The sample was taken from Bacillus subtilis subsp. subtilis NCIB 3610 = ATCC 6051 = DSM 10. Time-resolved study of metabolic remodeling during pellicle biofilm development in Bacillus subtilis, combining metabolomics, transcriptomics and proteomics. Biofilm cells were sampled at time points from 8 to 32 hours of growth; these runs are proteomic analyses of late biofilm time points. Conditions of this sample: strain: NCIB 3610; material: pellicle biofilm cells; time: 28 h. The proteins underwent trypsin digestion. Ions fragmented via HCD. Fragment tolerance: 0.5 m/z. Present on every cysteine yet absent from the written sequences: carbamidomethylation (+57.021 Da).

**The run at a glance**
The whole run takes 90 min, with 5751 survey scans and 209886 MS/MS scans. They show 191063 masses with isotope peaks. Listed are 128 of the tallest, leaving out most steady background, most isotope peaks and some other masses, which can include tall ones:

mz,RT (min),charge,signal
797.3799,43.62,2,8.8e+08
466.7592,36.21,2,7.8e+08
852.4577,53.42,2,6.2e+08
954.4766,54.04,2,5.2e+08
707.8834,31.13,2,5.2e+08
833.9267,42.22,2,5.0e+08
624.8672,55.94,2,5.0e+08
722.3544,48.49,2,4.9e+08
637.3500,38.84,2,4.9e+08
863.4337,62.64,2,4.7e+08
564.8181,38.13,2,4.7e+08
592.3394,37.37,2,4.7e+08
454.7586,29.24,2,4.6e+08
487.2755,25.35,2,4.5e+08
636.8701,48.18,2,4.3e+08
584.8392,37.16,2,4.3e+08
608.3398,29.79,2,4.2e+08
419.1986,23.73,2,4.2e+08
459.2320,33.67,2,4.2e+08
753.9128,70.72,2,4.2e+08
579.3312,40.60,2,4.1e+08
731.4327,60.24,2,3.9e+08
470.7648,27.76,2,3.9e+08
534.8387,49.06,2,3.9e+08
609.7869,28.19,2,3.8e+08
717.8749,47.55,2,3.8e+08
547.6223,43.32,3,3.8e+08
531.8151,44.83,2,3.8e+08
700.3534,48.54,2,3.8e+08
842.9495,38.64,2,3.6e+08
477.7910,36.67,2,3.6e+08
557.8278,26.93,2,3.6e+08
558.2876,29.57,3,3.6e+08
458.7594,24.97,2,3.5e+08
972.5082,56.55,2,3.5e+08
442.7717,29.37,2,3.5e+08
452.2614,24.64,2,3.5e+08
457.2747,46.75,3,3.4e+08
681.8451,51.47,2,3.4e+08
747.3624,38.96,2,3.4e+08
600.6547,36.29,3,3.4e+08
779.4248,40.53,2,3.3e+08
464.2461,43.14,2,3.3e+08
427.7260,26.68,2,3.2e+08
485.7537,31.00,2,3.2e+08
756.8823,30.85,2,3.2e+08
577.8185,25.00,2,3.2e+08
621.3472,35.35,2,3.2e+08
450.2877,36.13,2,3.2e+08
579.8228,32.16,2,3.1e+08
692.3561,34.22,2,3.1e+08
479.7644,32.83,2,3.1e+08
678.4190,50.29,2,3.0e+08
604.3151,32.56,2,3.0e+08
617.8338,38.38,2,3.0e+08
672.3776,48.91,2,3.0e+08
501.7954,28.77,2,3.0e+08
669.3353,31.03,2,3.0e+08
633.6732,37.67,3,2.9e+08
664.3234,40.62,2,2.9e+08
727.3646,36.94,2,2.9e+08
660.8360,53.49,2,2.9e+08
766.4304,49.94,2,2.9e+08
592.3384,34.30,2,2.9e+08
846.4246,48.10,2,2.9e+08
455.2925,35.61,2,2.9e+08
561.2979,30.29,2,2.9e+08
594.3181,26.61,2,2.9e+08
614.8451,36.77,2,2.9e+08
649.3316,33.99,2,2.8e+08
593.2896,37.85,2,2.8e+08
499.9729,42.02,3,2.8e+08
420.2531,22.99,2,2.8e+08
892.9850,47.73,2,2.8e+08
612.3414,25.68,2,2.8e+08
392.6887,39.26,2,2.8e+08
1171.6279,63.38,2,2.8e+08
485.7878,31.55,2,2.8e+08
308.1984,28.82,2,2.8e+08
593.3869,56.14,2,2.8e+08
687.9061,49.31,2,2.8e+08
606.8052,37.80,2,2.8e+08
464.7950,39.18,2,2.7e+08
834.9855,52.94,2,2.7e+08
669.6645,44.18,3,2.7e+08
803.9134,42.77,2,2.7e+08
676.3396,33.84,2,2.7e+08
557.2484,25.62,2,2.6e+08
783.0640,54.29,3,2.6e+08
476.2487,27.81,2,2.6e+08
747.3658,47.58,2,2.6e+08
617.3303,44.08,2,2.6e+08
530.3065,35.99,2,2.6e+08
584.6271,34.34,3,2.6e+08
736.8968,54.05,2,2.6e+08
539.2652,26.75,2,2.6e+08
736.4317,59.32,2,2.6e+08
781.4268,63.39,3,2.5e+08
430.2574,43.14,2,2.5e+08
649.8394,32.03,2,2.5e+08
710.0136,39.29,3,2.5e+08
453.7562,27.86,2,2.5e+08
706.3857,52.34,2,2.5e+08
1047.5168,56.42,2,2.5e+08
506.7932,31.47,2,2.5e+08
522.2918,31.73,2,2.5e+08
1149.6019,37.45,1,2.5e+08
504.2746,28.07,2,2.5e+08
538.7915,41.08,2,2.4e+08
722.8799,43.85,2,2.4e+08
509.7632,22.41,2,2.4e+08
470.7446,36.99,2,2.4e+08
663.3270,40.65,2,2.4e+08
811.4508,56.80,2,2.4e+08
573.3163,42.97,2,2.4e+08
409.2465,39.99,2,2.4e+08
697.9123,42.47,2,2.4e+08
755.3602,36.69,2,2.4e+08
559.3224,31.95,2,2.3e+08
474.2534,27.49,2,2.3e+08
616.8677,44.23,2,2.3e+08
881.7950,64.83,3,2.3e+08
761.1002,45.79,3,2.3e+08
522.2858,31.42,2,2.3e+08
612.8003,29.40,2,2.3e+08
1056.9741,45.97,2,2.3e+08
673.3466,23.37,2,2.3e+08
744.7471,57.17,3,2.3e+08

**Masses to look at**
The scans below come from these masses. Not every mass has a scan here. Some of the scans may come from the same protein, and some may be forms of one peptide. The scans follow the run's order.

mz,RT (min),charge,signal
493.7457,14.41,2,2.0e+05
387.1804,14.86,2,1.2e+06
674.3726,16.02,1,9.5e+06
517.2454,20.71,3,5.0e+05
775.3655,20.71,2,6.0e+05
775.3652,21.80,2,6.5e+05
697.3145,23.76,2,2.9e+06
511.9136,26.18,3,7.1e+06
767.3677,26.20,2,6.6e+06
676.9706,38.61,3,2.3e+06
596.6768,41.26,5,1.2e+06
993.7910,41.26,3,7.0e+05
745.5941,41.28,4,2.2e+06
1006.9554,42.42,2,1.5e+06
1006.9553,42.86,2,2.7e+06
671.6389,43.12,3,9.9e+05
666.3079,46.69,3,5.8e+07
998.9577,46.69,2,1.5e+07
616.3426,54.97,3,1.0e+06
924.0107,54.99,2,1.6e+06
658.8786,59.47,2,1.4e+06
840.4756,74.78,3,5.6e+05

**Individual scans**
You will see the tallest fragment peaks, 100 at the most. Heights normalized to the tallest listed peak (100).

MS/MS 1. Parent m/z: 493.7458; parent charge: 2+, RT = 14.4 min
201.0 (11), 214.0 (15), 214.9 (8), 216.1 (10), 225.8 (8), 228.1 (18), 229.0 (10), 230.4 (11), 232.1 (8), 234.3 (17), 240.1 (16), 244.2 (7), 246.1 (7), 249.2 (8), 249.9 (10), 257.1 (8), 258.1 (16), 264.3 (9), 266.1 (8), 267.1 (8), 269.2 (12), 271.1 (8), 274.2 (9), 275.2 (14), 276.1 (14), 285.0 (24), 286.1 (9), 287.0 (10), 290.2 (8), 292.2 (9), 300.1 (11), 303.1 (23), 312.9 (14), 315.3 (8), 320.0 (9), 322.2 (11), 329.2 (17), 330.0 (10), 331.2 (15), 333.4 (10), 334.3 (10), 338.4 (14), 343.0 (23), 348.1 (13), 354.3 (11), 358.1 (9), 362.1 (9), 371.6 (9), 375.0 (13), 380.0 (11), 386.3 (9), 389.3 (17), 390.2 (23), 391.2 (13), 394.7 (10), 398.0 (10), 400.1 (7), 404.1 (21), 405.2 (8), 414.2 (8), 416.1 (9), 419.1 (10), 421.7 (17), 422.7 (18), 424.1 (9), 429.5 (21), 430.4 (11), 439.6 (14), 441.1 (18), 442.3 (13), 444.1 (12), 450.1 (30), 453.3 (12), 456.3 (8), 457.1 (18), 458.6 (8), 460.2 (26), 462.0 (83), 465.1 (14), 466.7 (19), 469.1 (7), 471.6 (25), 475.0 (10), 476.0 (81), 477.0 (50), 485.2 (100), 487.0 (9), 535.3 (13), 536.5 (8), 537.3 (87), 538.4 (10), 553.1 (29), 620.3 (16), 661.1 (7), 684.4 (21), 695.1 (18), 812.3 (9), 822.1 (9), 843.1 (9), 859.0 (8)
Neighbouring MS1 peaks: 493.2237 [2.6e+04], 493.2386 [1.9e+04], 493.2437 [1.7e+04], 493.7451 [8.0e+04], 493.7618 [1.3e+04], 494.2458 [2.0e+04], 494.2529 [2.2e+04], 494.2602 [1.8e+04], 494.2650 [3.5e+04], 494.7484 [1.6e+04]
Identified fragments: y4 = 537.3, b3 +GSS = 232.1, b5 +AM(ox) = 450.1, b8 +PHK = 812.3, b3-18 = 214.0, y2 or b4 = 303.1, y5 or b7 = 684.4, y4 iso1 = 538.4
Peptide call: GSSAM(ox)PHKR, secure
From: Adenylosuccinate lyase (purB, P12047)

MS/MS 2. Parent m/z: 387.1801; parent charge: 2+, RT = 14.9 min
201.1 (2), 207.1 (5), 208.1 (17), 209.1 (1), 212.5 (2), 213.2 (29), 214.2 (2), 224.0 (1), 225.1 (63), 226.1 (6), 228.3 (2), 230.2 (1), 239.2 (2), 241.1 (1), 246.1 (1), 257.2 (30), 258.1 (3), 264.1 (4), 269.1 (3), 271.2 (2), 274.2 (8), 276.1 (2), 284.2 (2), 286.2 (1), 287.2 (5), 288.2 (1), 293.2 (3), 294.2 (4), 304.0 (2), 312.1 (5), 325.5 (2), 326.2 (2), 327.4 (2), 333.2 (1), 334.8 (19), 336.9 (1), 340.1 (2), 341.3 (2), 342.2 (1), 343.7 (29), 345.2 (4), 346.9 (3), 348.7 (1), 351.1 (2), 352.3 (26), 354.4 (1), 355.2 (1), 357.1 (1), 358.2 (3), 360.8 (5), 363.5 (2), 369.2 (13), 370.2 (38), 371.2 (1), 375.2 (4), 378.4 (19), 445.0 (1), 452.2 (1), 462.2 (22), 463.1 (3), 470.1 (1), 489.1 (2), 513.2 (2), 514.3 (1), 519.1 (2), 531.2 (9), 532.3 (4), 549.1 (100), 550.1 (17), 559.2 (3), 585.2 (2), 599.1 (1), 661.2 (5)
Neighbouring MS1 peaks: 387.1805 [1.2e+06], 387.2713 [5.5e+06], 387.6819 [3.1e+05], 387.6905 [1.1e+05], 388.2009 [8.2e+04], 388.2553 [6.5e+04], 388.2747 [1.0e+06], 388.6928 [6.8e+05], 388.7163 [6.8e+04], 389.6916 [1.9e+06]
Identified fragments: y3 +AER = 375.2, y4 +S = 462.2, y5 +S = 549.1, y6^2 +H = 343.7, b2 +SH = 225.1, b3 +S = 312.1, y2-17 = 287.2, y3-17 = 358.2, y5-18 = 531.2, y6-18^2 = 334.8, b2-18 = 207.1, b2-17 = 208.1, b3-18 = 294.2, prec-18^2 = 378.4, y4 iso1 = 463.1, y5 iso1 = 550.1
Peptide call: SHSSAER, secure
From: Adenylosuccinate lyase (purB, P12047)

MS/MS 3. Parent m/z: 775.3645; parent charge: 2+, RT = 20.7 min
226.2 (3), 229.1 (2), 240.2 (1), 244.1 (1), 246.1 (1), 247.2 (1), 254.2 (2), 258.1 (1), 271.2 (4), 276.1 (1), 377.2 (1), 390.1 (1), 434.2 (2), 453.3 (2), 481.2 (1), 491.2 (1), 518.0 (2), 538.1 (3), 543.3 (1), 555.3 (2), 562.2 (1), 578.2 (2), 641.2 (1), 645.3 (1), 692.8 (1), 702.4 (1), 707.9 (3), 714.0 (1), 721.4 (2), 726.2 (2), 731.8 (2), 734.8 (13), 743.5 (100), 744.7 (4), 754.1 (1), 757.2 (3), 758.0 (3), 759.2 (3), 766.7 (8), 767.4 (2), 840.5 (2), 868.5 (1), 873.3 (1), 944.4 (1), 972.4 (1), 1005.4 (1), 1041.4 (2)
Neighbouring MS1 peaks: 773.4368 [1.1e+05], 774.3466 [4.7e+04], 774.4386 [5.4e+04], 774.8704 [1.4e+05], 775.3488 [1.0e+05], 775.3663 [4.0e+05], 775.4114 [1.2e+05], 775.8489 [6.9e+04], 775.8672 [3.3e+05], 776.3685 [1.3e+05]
Identified fragments: y4 = 434.2, b2 +RN = 271.2, b5 +PIG = 538.1, b2-17 = 254.2, a8 = 840.5, prec-18^2 = 766.7
Peptide call: RNPIGSENM(ox)TGMAR, probable
From: Adenylosuccinate lyase (purB, P12047)

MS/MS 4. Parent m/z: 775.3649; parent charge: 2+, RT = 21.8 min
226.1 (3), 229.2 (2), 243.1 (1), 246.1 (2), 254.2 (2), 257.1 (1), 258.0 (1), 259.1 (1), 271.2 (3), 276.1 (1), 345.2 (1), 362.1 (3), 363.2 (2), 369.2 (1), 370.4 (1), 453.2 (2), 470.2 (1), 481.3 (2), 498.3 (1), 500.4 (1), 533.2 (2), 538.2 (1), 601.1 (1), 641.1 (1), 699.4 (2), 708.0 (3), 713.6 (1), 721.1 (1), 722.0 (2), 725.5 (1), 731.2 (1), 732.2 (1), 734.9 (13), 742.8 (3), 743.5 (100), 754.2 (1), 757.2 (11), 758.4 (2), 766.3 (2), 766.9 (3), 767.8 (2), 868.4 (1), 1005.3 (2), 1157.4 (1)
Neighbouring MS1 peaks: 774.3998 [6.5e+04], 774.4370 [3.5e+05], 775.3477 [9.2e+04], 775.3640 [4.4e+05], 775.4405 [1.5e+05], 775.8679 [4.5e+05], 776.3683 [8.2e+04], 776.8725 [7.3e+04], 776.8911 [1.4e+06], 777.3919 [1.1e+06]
Identified fragments: b2 +RN = 271.2, y5-18 = 533.2, prec-18^2 = 766.3
Peptide call: RNPIGSENMTGM(ox)AR, favoured / RNPIGSENM(ox)TGMAR, outside chance
Too few site-determining ions to place the modification firmly.
From: Adenylosuccinate lyase (purB, P12047)

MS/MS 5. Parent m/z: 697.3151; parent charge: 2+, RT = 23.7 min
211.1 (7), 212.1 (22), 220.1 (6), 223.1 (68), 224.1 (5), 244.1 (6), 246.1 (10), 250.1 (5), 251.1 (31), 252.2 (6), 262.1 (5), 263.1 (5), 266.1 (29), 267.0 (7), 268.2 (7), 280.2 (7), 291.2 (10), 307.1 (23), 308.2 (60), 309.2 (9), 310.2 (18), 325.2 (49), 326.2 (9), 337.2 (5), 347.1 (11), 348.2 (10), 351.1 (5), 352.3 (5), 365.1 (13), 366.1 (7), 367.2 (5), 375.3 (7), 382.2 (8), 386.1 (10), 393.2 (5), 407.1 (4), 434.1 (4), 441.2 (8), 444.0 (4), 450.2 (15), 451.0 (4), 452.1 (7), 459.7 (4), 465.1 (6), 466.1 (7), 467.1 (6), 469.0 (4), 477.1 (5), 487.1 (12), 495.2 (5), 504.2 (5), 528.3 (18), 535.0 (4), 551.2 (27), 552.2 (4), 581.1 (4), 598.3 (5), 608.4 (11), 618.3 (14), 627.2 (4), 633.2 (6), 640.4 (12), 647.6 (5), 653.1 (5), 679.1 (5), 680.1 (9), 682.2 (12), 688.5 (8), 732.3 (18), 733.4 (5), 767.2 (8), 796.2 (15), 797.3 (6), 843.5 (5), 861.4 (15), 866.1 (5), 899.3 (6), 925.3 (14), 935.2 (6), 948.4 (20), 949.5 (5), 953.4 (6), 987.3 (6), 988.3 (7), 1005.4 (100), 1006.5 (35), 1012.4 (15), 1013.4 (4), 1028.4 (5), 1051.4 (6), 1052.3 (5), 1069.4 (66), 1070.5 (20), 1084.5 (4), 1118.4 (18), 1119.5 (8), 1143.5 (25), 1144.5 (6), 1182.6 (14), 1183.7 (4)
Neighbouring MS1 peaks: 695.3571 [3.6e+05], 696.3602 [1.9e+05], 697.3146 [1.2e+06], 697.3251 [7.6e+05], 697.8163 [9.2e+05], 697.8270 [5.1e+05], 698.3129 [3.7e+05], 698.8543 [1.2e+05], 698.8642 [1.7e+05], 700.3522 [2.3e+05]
Identified fragments: y2 +AR = 246.1, y3 +M(ox) = 393.2, y4 +G = 450.2, y5 +T = 551.2, y6 +M = 682.2, y7 +N = 796.2, y8 +E = 925.3, y9 +S = 1012.4, y10 +G = 1069.4, y11 +I = 1182.6, y12^2 +P = 640.4, b2 +NP = 212.1, b3 +I = 325.2, b4 +G = 382.2, b6 +SE = 598.3, b8 +NM = 843.5, y10-18 = 1051.4, b3-18 = 307.1, b3-17 = 308.2, b4-17 = 365.1, b5-17 = 452.1, a5 = 441.2, y4 iso1 = 451.0, y5 iso1 = 552.2, y7 iso1 = 797.3, y9 iso1 = 1013.4, y10 iso1 = 1070.5, y11 iso1 = 1183.7
Peptide call: NPIGSENMTGM(ox)AR, secure
From: Adenylosuccinate lyase (purB, P12047)

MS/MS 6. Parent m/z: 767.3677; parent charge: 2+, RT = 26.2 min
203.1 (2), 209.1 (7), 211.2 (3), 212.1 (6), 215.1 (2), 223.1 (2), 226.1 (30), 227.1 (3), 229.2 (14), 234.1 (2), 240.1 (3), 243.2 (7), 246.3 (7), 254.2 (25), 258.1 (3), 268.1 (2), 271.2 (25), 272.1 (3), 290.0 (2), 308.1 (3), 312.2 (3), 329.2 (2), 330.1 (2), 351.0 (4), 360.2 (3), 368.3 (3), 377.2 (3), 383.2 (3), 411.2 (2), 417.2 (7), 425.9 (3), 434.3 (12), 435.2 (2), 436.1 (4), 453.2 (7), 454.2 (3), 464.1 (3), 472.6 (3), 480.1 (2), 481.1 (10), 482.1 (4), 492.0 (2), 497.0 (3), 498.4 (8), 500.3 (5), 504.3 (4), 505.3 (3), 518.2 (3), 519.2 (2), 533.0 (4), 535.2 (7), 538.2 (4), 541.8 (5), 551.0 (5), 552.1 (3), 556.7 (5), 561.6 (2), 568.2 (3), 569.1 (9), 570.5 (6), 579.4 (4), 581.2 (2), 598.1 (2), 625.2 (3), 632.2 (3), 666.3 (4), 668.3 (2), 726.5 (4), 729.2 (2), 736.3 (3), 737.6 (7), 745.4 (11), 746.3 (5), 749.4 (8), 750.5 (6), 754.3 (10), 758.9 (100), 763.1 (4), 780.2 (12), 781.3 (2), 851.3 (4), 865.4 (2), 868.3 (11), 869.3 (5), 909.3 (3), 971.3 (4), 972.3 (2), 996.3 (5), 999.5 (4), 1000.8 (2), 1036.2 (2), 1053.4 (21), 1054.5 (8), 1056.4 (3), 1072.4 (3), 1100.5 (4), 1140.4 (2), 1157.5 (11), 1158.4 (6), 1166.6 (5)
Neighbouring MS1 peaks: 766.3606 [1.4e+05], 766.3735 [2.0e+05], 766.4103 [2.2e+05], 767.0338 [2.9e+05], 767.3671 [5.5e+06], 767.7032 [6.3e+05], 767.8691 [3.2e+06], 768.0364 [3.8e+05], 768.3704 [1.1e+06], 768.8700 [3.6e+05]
Compared with scan 3, this peptide measures about 15.99 Da lighter. The peaks in common include scan 3's b2, b5 and y4.
Identified fragments: y3 +MAR = 377.2, y4 +G = 434.3, y5 +T = 535.2, y6 +M = 666.3, y7 +N = 780.2, y8 +E = 909.3, y9 +S = 996.3, y10 +G = 1053.4, y11 +I = 1166.6, b2 +RN = 271.2, b4 +PI = 481.1, b5 +G = 538.2, b6 +S = 625.2, b7 +E = 754.3, b8 +N = 868.3, b9 +M = 999.5, b10 +T = 1100.5, b11 +G = 1157.5, y2-17 = 229.2, b2-17 = 254.2, b3-17 = 351.0, b4-17 = 464.1, b7-18 = 736.3, b8-17 = 851.3, a2 = 243.2, y4 iso1 = 435.2, b4 iso1 = 482.1, y7 iso1 = 781.3, b8 iso1 = 869.3, y10 iso1 = 1054.5, b11 iso1 = 1158.4
Peptide call: RNPIGSENMTGMAR, secure
From: Adenylosuccinate lyase (purB, P12047)

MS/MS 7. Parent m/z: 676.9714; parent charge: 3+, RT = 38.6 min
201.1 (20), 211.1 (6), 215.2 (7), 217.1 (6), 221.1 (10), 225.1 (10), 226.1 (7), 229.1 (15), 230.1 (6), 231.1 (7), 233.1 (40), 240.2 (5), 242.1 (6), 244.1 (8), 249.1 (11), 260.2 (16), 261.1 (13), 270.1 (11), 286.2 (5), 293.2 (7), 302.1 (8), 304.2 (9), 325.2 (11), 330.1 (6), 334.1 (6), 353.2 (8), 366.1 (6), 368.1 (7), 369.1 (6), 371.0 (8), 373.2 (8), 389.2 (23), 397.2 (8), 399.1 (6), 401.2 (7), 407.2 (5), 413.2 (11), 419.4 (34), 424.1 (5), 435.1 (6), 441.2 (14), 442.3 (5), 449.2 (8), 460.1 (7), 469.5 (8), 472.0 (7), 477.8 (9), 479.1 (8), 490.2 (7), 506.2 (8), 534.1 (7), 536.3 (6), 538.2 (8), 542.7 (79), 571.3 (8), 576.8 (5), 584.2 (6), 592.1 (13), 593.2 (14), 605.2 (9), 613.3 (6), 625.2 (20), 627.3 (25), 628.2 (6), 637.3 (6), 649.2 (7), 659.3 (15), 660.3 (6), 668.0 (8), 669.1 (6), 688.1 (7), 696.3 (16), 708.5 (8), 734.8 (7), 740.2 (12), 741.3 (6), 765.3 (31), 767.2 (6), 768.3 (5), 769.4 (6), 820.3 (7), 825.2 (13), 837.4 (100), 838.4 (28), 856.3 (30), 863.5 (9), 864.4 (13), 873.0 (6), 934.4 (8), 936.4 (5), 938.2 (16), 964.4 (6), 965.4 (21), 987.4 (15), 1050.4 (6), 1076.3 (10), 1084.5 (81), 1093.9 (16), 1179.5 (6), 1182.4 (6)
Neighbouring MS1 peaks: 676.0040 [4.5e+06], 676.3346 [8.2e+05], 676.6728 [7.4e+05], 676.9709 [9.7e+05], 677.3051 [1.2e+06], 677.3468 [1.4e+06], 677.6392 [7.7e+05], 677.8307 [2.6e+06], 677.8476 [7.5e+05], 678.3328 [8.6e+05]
Identified fragments: y2 +ER = 304.2, y3 +H = 441.2, y4 +W = 627.3, y5 +L = 740.2, y6 +P = 837.4, y6^2 = 419.4, y7 +V = 936.4, y8 +N = 1050.4, y9 +E = 1179.5, b2 +GY = 221.1, b3 +M(ox) = 368.1, b14^2 = 863.5, y2-18 = 286.2, a6 = 659.3, y3 iso1 = 442.3, y4 iso1 = 628.2, y5 iso1 = 741.3, y6 iso1 = 838.4
Peptide call: GYM(ox)M(ox)TAYENVPLWHER, secure
From: Adenylosuccinate lyase (purB, P12047)

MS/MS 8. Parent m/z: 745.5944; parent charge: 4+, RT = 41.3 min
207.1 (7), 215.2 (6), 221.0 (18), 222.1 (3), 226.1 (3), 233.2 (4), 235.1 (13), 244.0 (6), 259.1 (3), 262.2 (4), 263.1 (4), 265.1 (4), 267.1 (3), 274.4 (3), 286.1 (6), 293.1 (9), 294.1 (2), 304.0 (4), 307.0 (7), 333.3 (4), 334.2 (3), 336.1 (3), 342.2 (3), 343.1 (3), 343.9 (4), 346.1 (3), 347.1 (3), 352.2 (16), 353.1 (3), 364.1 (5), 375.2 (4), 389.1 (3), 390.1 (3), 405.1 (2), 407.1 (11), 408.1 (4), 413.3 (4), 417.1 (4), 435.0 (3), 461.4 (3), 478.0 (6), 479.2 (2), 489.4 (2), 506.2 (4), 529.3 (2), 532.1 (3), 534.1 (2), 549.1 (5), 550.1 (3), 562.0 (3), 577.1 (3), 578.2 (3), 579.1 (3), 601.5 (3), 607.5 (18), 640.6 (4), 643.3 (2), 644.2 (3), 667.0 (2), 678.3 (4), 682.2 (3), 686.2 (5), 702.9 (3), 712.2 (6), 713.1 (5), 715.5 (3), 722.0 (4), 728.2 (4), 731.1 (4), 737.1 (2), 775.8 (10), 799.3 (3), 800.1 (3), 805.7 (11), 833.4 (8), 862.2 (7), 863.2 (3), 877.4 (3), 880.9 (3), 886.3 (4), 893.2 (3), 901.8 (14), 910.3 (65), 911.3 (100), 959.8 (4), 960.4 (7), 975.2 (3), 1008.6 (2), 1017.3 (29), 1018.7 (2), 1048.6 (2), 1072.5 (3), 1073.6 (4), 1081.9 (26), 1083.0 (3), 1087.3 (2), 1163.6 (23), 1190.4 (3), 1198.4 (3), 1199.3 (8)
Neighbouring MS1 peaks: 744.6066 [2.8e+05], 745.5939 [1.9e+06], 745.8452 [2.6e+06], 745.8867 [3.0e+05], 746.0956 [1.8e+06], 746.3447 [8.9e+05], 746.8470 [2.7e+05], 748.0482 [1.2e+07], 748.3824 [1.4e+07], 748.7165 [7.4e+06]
Identified fragments: y3 +AER = 375.2, y13^2 = 805.7, y15^2 +PL = 910.3, y15^3 = 607.5, y17^2 +NV = 1017.3, y18^2 +E = 1081.9, y19^3 +Y = 775.8, b2 +GY = 221.0, b3 +M = 352.2, y15-18^2 or y15-17^2 = 901.8, b3 iso1 = 353.1
Peptide call: GYMMTAYENVPLWHERDISHSSAER, secure
From: Adenylosuccinate lyase (purB, P12047)

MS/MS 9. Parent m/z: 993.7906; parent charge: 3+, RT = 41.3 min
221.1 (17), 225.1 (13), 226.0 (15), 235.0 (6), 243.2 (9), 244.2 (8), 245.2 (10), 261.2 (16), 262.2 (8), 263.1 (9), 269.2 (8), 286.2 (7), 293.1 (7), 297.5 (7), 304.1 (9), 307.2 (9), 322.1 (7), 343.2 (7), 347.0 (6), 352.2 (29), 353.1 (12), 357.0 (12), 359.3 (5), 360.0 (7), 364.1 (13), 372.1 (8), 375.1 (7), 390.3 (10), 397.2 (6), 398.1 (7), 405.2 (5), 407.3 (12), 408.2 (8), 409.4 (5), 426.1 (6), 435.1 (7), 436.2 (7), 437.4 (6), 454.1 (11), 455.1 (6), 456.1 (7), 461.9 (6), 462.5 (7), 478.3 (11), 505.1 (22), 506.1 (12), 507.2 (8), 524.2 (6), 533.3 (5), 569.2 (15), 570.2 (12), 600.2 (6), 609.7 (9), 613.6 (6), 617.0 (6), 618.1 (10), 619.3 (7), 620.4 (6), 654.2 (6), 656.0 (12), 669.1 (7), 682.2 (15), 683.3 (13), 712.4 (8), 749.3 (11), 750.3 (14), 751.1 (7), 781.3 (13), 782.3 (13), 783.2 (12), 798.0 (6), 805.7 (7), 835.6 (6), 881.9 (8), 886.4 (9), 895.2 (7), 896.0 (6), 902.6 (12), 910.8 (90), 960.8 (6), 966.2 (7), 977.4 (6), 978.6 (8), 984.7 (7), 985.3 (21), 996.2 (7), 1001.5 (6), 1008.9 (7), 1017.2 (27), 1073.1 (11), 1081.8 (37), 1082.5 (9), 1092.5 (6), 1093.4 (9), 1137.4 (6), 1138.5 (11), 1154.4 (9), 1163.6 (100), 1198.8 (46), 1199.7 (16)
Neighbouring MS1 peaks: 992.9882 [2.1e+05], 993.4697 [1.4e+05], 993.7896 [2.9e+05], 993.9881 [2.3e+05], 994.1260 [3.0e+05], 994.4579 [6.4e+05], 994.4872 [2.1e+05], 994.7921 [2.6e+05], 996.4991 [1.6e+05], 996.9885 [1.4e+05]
The same neutral mass as scan 8, in a different charge state and at about the same time. The peaks in common include scan 8's b2, b3, y3, y15^2, y17^2 and y18^2.
Identified fragments: y2 +ER = 304.1, y3 +A = 375.1, y8 = 886.4, y9 +D = 1001.5, y12^2 +HER = 712.4, y15^2 +PLW = 910.8, y17^2 +NV = 1017.2, y18^2 +E = 1081.8, y20^2 +AY = 1198.8, b2 +GY = 221.1, b3 +M = 352.2, y2-18 = 286.2, b19-18^2 = 1138.5
Peptide call: GYMMTAYENVPLWHERDISHSSAER, secure
From: Adenylosuccinate lyase (purB, P12047)

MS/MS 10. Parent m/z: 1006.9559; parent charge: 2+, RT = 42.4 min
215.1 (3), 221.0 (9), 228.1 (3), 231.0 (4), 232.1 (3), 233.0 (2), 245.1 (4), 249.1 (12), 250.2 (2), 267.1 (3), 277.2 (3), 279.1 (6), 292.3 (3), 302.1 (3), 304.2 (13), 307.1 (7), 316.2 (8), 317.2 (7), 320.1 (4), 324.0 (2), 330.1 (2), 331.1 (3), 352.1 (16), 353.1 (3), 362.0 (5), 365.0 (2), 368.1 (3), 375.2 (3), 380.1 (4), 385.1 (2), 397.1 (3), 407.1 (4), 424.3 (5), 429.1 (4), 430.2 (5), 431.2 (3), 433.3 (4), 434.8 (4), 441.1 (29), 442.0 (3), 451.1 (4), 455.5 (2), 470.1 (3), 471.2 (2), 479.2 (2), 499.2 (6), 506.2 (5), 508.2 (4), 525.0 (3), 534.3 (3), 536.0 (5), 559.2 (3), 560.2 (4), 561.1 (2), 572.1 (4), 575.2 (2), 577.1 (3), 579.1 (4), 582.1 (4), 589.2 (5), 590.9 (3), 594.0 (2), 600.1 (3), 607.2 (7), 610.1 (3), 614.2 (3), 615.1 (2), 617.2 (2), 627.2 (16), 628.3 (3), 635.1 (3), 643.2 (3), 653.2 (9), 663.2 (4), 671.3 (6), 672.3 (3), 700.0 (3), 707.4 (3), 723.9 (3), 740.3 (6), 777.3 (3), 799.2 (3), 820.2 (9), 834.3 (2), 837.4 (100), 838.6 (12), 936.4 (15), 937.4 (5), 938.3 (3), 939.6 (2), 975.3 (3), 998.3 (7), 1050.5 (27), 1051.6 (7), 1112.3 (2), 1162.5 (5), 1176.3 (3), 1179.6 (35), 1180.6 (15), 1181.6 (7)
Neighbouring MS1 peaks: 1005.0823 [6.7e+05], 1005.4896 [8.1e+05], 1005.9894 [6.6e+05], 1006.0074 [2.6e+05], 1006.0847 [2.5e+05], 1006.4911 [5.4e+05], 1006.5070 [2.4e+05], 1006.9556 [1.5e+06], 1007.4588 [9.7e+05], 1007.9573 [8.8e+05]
Compared with scan 7, this peptide measures about 16.00 Da lighter. Recurring here: scan 7's y2, y3, y4, y5, y6, y7, y8 and y9. Shifted by that mass: scan 7's b3 to 352.1.
Identified fragments: y2 +ER = 304.2, y3 +H = 441.1, y4 +W = 627.2, y5 +L = 740.3, y6 +P = 837.4, y7 +V = 936.4, y8 +N = 1050.5, y9 +E = 1179.6, b2 +GY = 221.0, b3 +M = 352.1, b4 +M(ox) = 499.2, b5 +T = 600.1, b6 +A = 671.3, b7 +Y = 834.3, b10 +ENV = 1176.3, b5-18 = 582.1, b6-18 = 653.2, a3 = 324.0, a5 = 572.1, a6 = 643.2, b3 iso1 = 353.1, y3 iso1 = 442.0, y4 iso1 = 628.3, b6 iso1 = 672.3, y6 iso1 = 838.6, y7 iso1 = 937.4, y8 iso1 = 1051.6, y9 iso1 = 1180.6
Peptide call: GYMM(ox)TAYENVPLWHER, favoured / GYM(ox)MTAYENVPLWHER, outside chance
Too few site-determining ions to place the modification firmly.
From: Adenylosuccinate lyase (purB, P12047)

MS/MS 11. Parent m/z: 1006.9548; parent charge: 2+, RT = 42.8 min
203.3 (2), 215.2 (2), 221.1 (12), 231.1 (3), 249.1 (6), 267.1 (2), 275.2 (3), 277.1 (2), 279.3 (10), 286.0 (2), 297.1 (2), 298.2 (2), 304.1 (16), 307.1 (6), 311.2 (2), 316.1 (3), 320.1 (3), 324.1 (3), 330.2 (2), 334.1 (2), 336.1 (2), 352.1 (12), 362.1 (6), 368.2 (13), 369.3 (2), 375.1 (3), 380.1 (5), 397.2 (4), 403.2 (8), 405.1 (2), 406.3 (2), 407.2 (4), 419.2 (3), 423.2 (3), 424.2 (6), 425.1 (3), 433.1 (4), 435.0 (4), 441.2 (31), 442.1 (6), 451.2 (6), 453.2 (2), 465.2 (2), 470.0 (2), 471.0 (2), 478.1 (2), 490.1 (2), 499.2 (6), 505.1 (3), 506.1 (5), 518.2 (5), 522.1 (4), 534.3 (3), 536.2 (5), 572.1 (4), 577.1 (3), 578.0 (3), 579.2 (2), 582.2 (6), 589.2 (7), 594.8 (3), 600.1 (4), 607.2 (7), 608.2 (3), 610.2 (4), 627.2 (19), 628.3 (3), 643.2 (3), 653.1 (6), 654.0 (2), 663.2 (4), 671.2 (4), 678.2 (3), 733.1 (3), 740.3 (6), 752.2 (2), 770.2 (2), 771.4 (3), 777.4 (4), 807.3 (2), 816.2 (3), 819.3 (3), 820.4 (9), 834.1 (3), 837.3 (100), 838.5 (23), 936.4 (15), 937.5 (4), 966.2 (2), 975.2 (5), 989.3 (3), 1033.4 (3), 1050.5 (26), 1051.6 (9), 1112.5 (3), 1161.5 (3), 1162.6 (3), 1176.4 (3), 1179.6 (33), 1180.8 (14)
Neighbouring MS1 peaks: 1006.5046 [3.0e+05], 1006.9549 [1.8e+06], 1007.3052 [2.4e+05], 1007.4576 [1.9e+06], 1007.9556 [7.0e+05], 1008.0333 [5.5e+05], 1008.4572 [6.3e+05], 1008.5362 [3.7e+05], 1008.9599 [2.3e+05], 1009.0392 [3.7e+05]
Against scan 7, this peptide measures about 16.00 Da lighter. Shared peaks include scan 7's y2, y3, y4, y5, y6, y7, y8 and y9. Moved by the same mass: scan 7's b3 to 352.1.
Identified fragments: y2 +ER = 304.1, y3 +H = 441.2, y4 +W = 627.2, y5 +L = 740.3, y6 +P = 837.3, y7 +V = 936.4, y8 +N = 1050.5, y9 +E = 1179.6, b2 +GY = 221.1, b3 +M = 352.1, b4 +M(ox) = 499.2, b5 +T = 600.1, b6 +A = 671.2, b10 = 1176.4, y3-18 = 423.2, y3-17 = 424.2, y4-17 = 610.2, y6-17 = 820.4, y9-18 = 1161.5, y9-17 = 1162.6, b3-18 = 334.1, b5-18 = 582.2, b6-18 = 653.1, b7-18 = 816.2, a3 = 324.1, a6 = 643.2, y3 iso1 = 442.1, y4 iso1 = 628.3, b6-18 iso1 = 654.0, y6 iso1 = 838.5, y7 iso1 = 937.5, y8 iso1 = 1051.6, y9 iso1 = 1180.8
Peptide call: GYMM(ox)TAYENVPLWHER, favoured / GYM(ox)MTAYENVPLWHER, outside chance
Too few site-determining ions to place the modification firmly.
From: Adenylosuccinate lyase (purB, P12047)

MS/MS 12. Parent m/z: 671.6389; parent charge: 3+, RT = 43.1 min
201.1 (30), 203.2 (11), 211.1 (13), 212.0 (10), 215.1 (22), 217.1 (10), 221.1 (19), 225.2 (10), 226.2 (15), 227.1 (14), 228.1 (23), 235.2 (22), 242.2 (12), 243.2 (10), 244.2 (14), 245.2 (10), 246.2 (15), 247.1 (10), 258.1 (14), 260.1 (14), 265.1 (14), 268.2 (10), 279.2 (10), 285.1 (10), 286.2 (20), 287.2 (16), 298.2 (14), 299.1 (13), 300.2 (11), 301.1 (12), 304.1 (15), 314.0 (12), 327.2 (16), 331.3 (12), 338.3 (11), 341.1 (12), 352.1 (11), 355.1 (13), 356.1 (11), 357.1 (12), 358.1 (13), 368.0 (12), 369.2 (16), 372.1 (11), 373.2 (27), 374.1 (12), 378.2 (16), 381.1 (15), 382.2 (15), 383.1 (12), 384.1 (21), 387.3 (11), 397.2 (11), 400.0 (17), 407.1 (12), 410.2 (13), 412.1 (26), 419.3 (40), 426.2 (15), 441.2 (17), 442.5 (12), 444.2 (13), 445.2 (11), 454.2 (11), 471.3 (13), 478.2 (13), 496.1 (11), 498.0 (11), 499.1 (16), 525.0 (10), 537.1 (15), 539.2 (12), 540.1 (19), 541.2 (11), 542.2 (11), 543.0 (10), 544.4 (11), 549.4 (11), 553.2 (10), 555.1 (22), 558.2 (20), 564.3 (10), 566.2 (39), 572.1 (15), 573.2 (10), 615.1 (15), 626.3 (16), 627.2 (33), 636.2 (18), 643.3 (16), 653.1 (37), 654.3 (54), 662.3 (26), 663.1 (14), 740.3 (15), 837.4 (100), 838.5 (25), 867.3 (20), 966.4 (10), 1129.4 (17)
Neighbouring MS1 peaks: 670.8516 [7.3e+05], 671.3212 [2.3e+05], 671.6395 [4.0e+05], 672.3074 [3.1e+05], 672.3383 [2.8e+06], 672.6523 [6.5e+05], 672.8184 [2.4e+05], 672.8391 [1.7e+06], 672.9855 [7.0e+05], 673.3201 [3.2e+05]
Relative to scan 7, this peptide measures about 16.00 Da lighter. The peaks in common include scan 7's y2, y3, y4, y5, y6 and y6^2. Moved by the same mass: that scan's b3 to 352.1.
Identified fragments: y2 +ER = 304.1, y3 +H = 441.2, y4 +W = 627.2, y5 +L = 740.3, y6 +P = 837.4, y6^2 = 419.3, b3 +GYM = 352.1, b4 +M(ox) = 499.1, b9^2 = 539.2, b2 or y3^2 = 221.1, b6-18 or y15^3 = 653.1, y6 iso1 = 838.5
Peptide call: GYMM(ox)TAYENVPLWHER, favoured / GYM(ox)MTAYENVPLWHER, outside chance
Too few site-determining ions to place the modification firmly.
From: Adenylosuccinate lyase (purB, P12047)

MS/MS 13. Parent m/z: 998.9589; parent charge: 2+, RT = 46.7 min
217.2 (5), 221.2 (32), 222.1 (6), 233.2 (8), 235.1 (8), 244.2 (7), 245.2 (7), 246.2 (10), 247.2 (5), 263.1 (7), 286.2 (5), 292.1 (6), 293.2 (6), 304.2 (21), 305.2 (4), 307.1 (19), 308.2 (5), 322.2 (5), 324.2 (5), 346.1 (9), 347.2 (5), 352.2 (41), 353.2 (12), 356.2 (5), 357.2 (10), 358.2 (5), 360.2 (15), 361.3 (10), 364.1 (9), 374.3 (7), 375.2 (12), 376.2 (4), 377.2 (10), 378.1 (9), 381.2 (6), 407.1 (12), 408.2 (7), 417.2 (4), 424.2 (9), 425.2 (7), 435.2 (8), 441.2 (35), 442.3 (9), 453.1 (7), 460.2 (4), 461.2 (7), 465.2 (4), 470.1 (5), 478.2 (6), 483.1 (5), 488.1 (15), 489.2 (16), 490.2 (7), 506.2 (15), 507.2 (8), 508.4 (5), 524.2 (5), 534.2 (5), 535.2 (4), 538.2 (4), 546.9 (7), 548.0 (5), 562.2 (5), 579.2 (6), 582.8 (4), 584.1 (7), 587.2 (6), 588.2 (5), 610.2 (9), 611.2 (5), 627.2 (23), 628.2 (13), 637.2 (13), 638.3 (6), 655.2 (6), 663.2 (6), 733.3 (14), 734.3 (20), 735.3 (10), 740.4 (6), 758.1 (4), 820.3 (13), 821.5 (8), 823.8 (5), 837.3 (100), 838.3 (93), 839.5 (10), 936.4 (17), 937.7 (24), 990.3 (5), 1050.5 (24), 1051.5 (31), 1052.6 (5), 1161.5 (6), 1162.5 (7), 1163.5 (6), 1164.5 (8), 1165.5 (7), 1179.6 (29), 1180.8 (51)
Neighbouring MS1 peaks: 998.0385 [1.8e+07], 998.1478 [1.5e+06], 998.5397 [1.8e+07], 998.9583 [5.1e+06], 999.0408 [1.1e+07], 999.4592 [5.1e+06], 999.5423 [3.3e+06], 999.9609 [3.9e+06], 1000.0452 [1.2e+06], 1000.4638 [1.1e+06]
Against scan 7, this peptide measures about 31.99 Da lighter. The peaks in common include that scan's y2, y3, y4, y5, y6, y7, y8 and y9.
Identified fragments: y2 +ER = 304.2, y3 +H = 441.2, y4 +W = 627.2, y5 +L = 740.4, y6 +P = 837.3, y7 +V = 936.4, y8 +N = 1050.5, y9 +E = 1179.6, b2 +GY = 221.2, b3 +M = 352.2, b4 +M = 483.1, b5 +T = 584.1, b6 +A = 655.2, y3-17 = 424.2, y4-17 = 610.2, y6-17 = 820.3, y9-18 = 1161.5, y9-17 = 1162.5, b4-18 = 465.2, b6-18 = 637.2, a3 = 324.2, b3 iso1 = 353.2, y3 iso1 = 442.3, y4-17 iso1 = 611.2, b6-18 iso1 = 638.3, y6-17 iso1 = 821.5, y9-17 iso1 = 1163.5
Peptide call: GYMMTAYENVPLWHER, secure
From: Adenylosuccinate lyase (purB, P12047)

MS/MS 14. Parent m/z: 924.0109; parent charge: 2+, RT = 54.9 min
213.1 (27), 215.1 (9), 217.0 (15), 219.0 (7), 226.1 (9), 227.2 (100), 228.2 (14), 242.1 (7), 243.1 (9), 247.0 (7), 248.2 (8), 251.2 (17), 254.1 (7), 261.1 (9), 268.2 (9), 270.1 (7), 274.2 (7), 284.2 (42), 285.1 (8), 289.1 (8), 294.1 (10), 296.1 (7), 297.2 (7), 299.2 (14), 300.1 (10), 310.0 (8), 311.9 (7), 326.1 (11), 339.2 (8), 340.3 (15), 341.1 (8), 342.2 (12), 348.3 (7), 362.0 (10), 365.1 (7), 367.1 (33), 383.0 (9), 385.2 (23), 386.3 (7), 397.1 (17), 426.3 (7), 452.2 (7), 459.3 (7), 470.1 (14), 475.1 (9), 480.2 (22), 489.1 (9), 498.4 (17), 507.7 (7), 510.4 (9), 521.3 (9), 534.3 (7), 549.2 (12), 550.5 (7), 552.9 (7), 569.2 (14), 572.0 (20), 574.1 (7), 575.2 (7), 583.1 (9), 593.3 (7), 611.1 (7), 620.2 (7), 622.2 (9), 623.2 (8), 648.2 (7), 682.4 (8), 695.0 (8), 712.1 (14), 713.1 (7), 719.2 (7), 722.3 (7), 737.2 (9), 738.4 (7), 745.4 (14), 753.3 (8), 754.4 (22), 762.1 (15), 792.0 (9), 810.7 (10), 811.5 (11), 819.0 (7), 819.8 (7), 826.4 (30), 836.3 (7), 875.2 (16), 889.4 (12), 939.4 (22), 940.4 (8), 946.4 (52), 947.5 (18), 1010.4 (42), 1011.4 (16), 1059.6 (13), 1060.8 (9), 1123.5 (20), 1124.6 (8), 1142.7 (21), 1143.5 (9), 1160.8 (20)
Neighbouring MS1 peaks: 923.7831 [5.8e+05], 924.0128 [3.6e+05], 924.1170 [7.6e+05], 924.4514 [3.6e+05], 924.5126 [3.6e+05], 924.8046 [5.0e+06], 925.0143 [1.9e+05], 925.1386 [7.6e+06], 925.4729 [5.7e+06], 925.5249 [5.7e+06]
Identified fragments: y2 +NR = 289.1, y4 +M(ox)L = 549.2, y5 +Y = 712.1, y6 +N = 826.4, y7 +L = 939.4, y8 +A = 1010.4, y9 +I = 1123.5, y13^2 = 754.4, b2 +II = 227.2, b3 +L = 340.3, y3-17 = 385.2, b5-18 = 534.3, y3-17 iso1 = 386.3, y5 iso1 = 713.1, y7 iso1 = 940.4, y8 iso1 = 1011.4, y9 iso1 = 1124.6
Peptide call: IILPDATIALNYM(ox)LNR, secure
From: Adenylosuccinate lyase (purB, P12047)

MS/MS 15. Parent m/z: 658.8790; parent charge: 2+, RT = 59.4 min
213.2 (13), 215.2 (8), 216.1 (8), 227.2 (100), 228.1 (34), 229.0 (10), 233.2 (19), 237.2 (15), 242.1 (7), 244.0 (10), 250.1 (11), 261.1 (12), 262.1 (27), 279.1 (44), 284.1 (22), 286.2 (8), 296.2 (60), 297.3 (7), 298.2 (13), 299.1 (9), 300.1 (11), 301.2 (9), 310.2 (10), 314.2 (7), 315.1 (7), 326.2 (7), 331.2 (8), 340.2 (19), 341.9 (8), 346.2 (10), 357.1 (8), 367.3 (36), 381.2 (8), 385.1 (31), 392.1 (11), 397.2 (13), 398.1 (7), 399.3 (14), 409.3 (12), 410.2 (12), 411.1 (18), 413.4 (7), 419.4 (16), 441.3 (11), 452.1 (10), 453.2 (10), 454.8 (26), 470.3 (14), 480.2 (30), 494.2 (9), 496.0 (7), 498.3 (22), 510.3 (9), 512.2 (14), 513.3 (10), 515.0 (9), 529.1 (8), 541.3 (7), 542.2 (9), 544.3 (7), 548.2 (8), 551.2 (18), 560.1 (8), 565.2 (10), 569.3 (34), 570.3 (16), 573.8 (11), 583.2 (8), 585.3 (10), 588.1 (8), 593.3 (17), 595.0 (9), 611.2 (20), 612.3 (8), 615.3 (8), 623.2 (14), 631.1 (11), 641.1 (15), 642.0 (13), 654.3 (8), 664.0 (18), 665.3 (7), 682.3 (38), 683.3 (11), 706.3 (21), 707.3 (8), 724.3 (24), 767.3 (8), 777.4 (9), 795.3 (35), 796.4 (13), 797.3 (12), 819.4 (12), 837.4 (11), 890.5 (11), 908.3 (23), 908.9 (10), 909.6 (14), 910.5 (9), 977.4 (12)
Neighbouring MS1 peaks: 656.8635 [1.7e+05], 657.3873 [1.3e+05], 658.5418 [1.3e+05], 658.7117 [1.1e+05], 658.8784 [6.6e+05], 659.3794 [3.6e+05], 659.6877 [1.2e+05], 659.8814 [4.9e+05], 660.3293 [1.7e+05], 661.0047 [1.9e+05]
Against scan 14, this peptide measures about 530.26 Da lighter. Recurring here: scan 14's b2 and b3. Shifted by that mass: scan 14's y6 to 296.2 (y2 here), y8 to 480.2 (y4 here), y9 to 593.3 (y5 here).
Identified fragments: y2 +NY = 296.2, y4 +AL = 480.2, y5 +I = 593.3, y9 = 977.4, b2 +II = 227.2, b3 +L = 340.2, b6 +PDA = 623.2, b7 +T = 724.3, b8 +I = 837.4, b7-18 = 706.3, b8-18 = 819.4, b9-18 = 890.5, y3 or a4 = 409.3, b7-18 iso1 = 707.3
Peptide call: IILPDATIALNY, secure
From: Adenylosuccinate lyase (purB, P12047)

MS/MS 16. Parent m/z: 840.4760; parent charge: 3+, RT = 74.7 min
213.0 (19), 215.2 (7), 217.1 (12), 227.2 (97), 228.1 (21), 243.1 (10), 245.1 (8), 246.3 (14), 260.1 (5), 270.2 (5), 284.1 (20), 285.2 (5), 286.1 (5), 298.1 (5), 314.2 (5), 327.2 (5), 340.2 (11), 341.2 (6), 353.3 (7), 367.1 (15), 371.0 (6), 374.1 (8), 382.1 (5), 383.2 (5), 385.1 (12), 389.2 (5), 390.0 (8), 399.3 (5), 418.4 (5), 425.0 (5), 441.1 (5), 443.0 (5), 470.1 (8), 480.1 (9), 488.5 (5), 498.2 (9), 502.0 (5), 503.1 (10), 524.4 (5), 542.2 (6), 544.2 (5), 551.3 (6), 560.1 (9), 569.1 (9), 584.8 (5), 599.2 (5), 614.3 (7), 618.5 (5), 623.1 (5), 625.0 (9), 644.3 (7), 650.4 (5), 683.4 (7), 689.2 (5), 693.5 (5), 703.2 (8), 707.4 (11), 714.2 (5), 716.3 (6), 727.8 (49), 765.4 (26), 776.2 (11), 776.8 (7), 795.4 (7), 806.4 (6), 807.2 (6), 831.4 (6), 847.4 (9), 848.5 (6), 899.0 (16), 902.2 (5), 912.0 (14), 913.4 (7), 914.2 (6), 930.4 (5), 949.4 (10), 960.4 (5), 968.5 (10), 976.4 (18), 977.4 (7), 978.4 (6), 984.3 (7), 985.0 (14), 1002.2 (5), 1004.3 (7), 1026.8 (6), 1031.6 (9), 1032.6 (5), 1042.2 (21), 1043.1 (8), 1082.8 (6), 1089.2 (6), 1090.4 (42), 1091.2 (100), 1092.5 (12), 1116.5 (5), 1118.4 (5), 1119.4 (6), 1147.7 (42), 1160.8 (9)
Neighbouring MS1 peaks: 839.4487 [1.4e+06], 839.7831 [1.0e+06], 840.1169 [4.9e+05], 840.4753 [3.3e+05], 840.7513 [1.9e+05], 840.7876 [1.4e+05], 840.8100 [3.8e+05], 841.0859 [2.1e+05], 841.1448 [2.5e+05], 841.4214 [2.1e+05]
Identified fragments: y6 = 707.4, y13^2 = 806.4, y16^2 +TIA = 949.4, y17^2 +A = 985.0, y18^2 +D = 1042.2, y19^3 +P = 727.8, y20^3 +L = 765.4, b2 +II = 227.2, b3 +L = 340.2, y19^2 or y9 = 1090.4
Peptide call: IILPDATIALNYMLNRFSNIVK, probable
From: Adenylosuccinate lyase (purB, P12047)

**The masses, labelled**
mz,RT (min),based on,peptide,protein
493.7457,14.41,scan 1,GSSAM(ox)PHKR,purB
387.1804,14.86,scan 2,SHSSAER,purB
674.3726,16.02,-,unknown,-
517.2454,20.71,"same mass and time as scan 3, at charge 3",RNPIGSENM(ox)TGMAR,purB
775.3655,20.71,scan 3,RNPIGSENM(ox)TGMAR,purB
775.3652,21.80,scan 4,RNPIGSENMTGM(ox)AR (site uncertain),purB
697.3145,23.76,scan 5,NPIGSENMTGM(ox)AR,purB
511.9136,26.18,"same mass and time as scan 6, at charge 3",RNPIGSENMTGMAR,purB
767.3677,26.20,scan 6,RNPIGSENMTGMAR,purB
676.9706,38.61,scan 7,GYM(ox)M(ox)TAYENVPLWHER,purB
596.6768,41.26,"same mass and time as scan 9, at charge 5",GYMMTAYENVPLWHERDISHSSAER,purB
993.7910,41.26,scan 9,GYMMTAYENVPLWHERDISHSSAER,purB
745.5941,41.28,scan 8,GYMMTAYENVPLWHERDISHSSAER,purB
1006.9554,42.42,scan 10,GYMM(ox)TAYENVPLWHER (site uncertain),purB
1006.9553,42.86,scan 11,GYMM(ox)TAYENVPLWHER (site uncertain),purB
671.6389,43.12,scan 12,GYMM(ox)TAYENVPLWHER (site uncertain),purB
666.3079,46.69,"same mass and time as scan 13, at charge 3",GYMMTAYENVPLWHER,purB
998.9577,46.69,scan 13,GYMMTAYENVPLWHER,purB
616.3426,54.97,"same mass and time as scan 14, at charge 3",IILPDATIALNYM(ox)LNR,purB
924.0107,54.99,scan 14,IILPDATIALNYM(ox)LNR,purB
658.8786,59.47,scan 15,IILPDATIALNY,purB
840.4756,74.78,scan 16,IILPDATIALNYMLNRFSNIVK,purB

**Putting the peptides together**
- Scans 1, 2, 3, 4, 5, 6, 7, 8, 9, 10, 11, 12, 13, 14, 15 and 16: 9 peptides of Adenylosuccinate lyase (purB, P12047). These scans cover residues 261-282 and 286-332 of its 431 residues.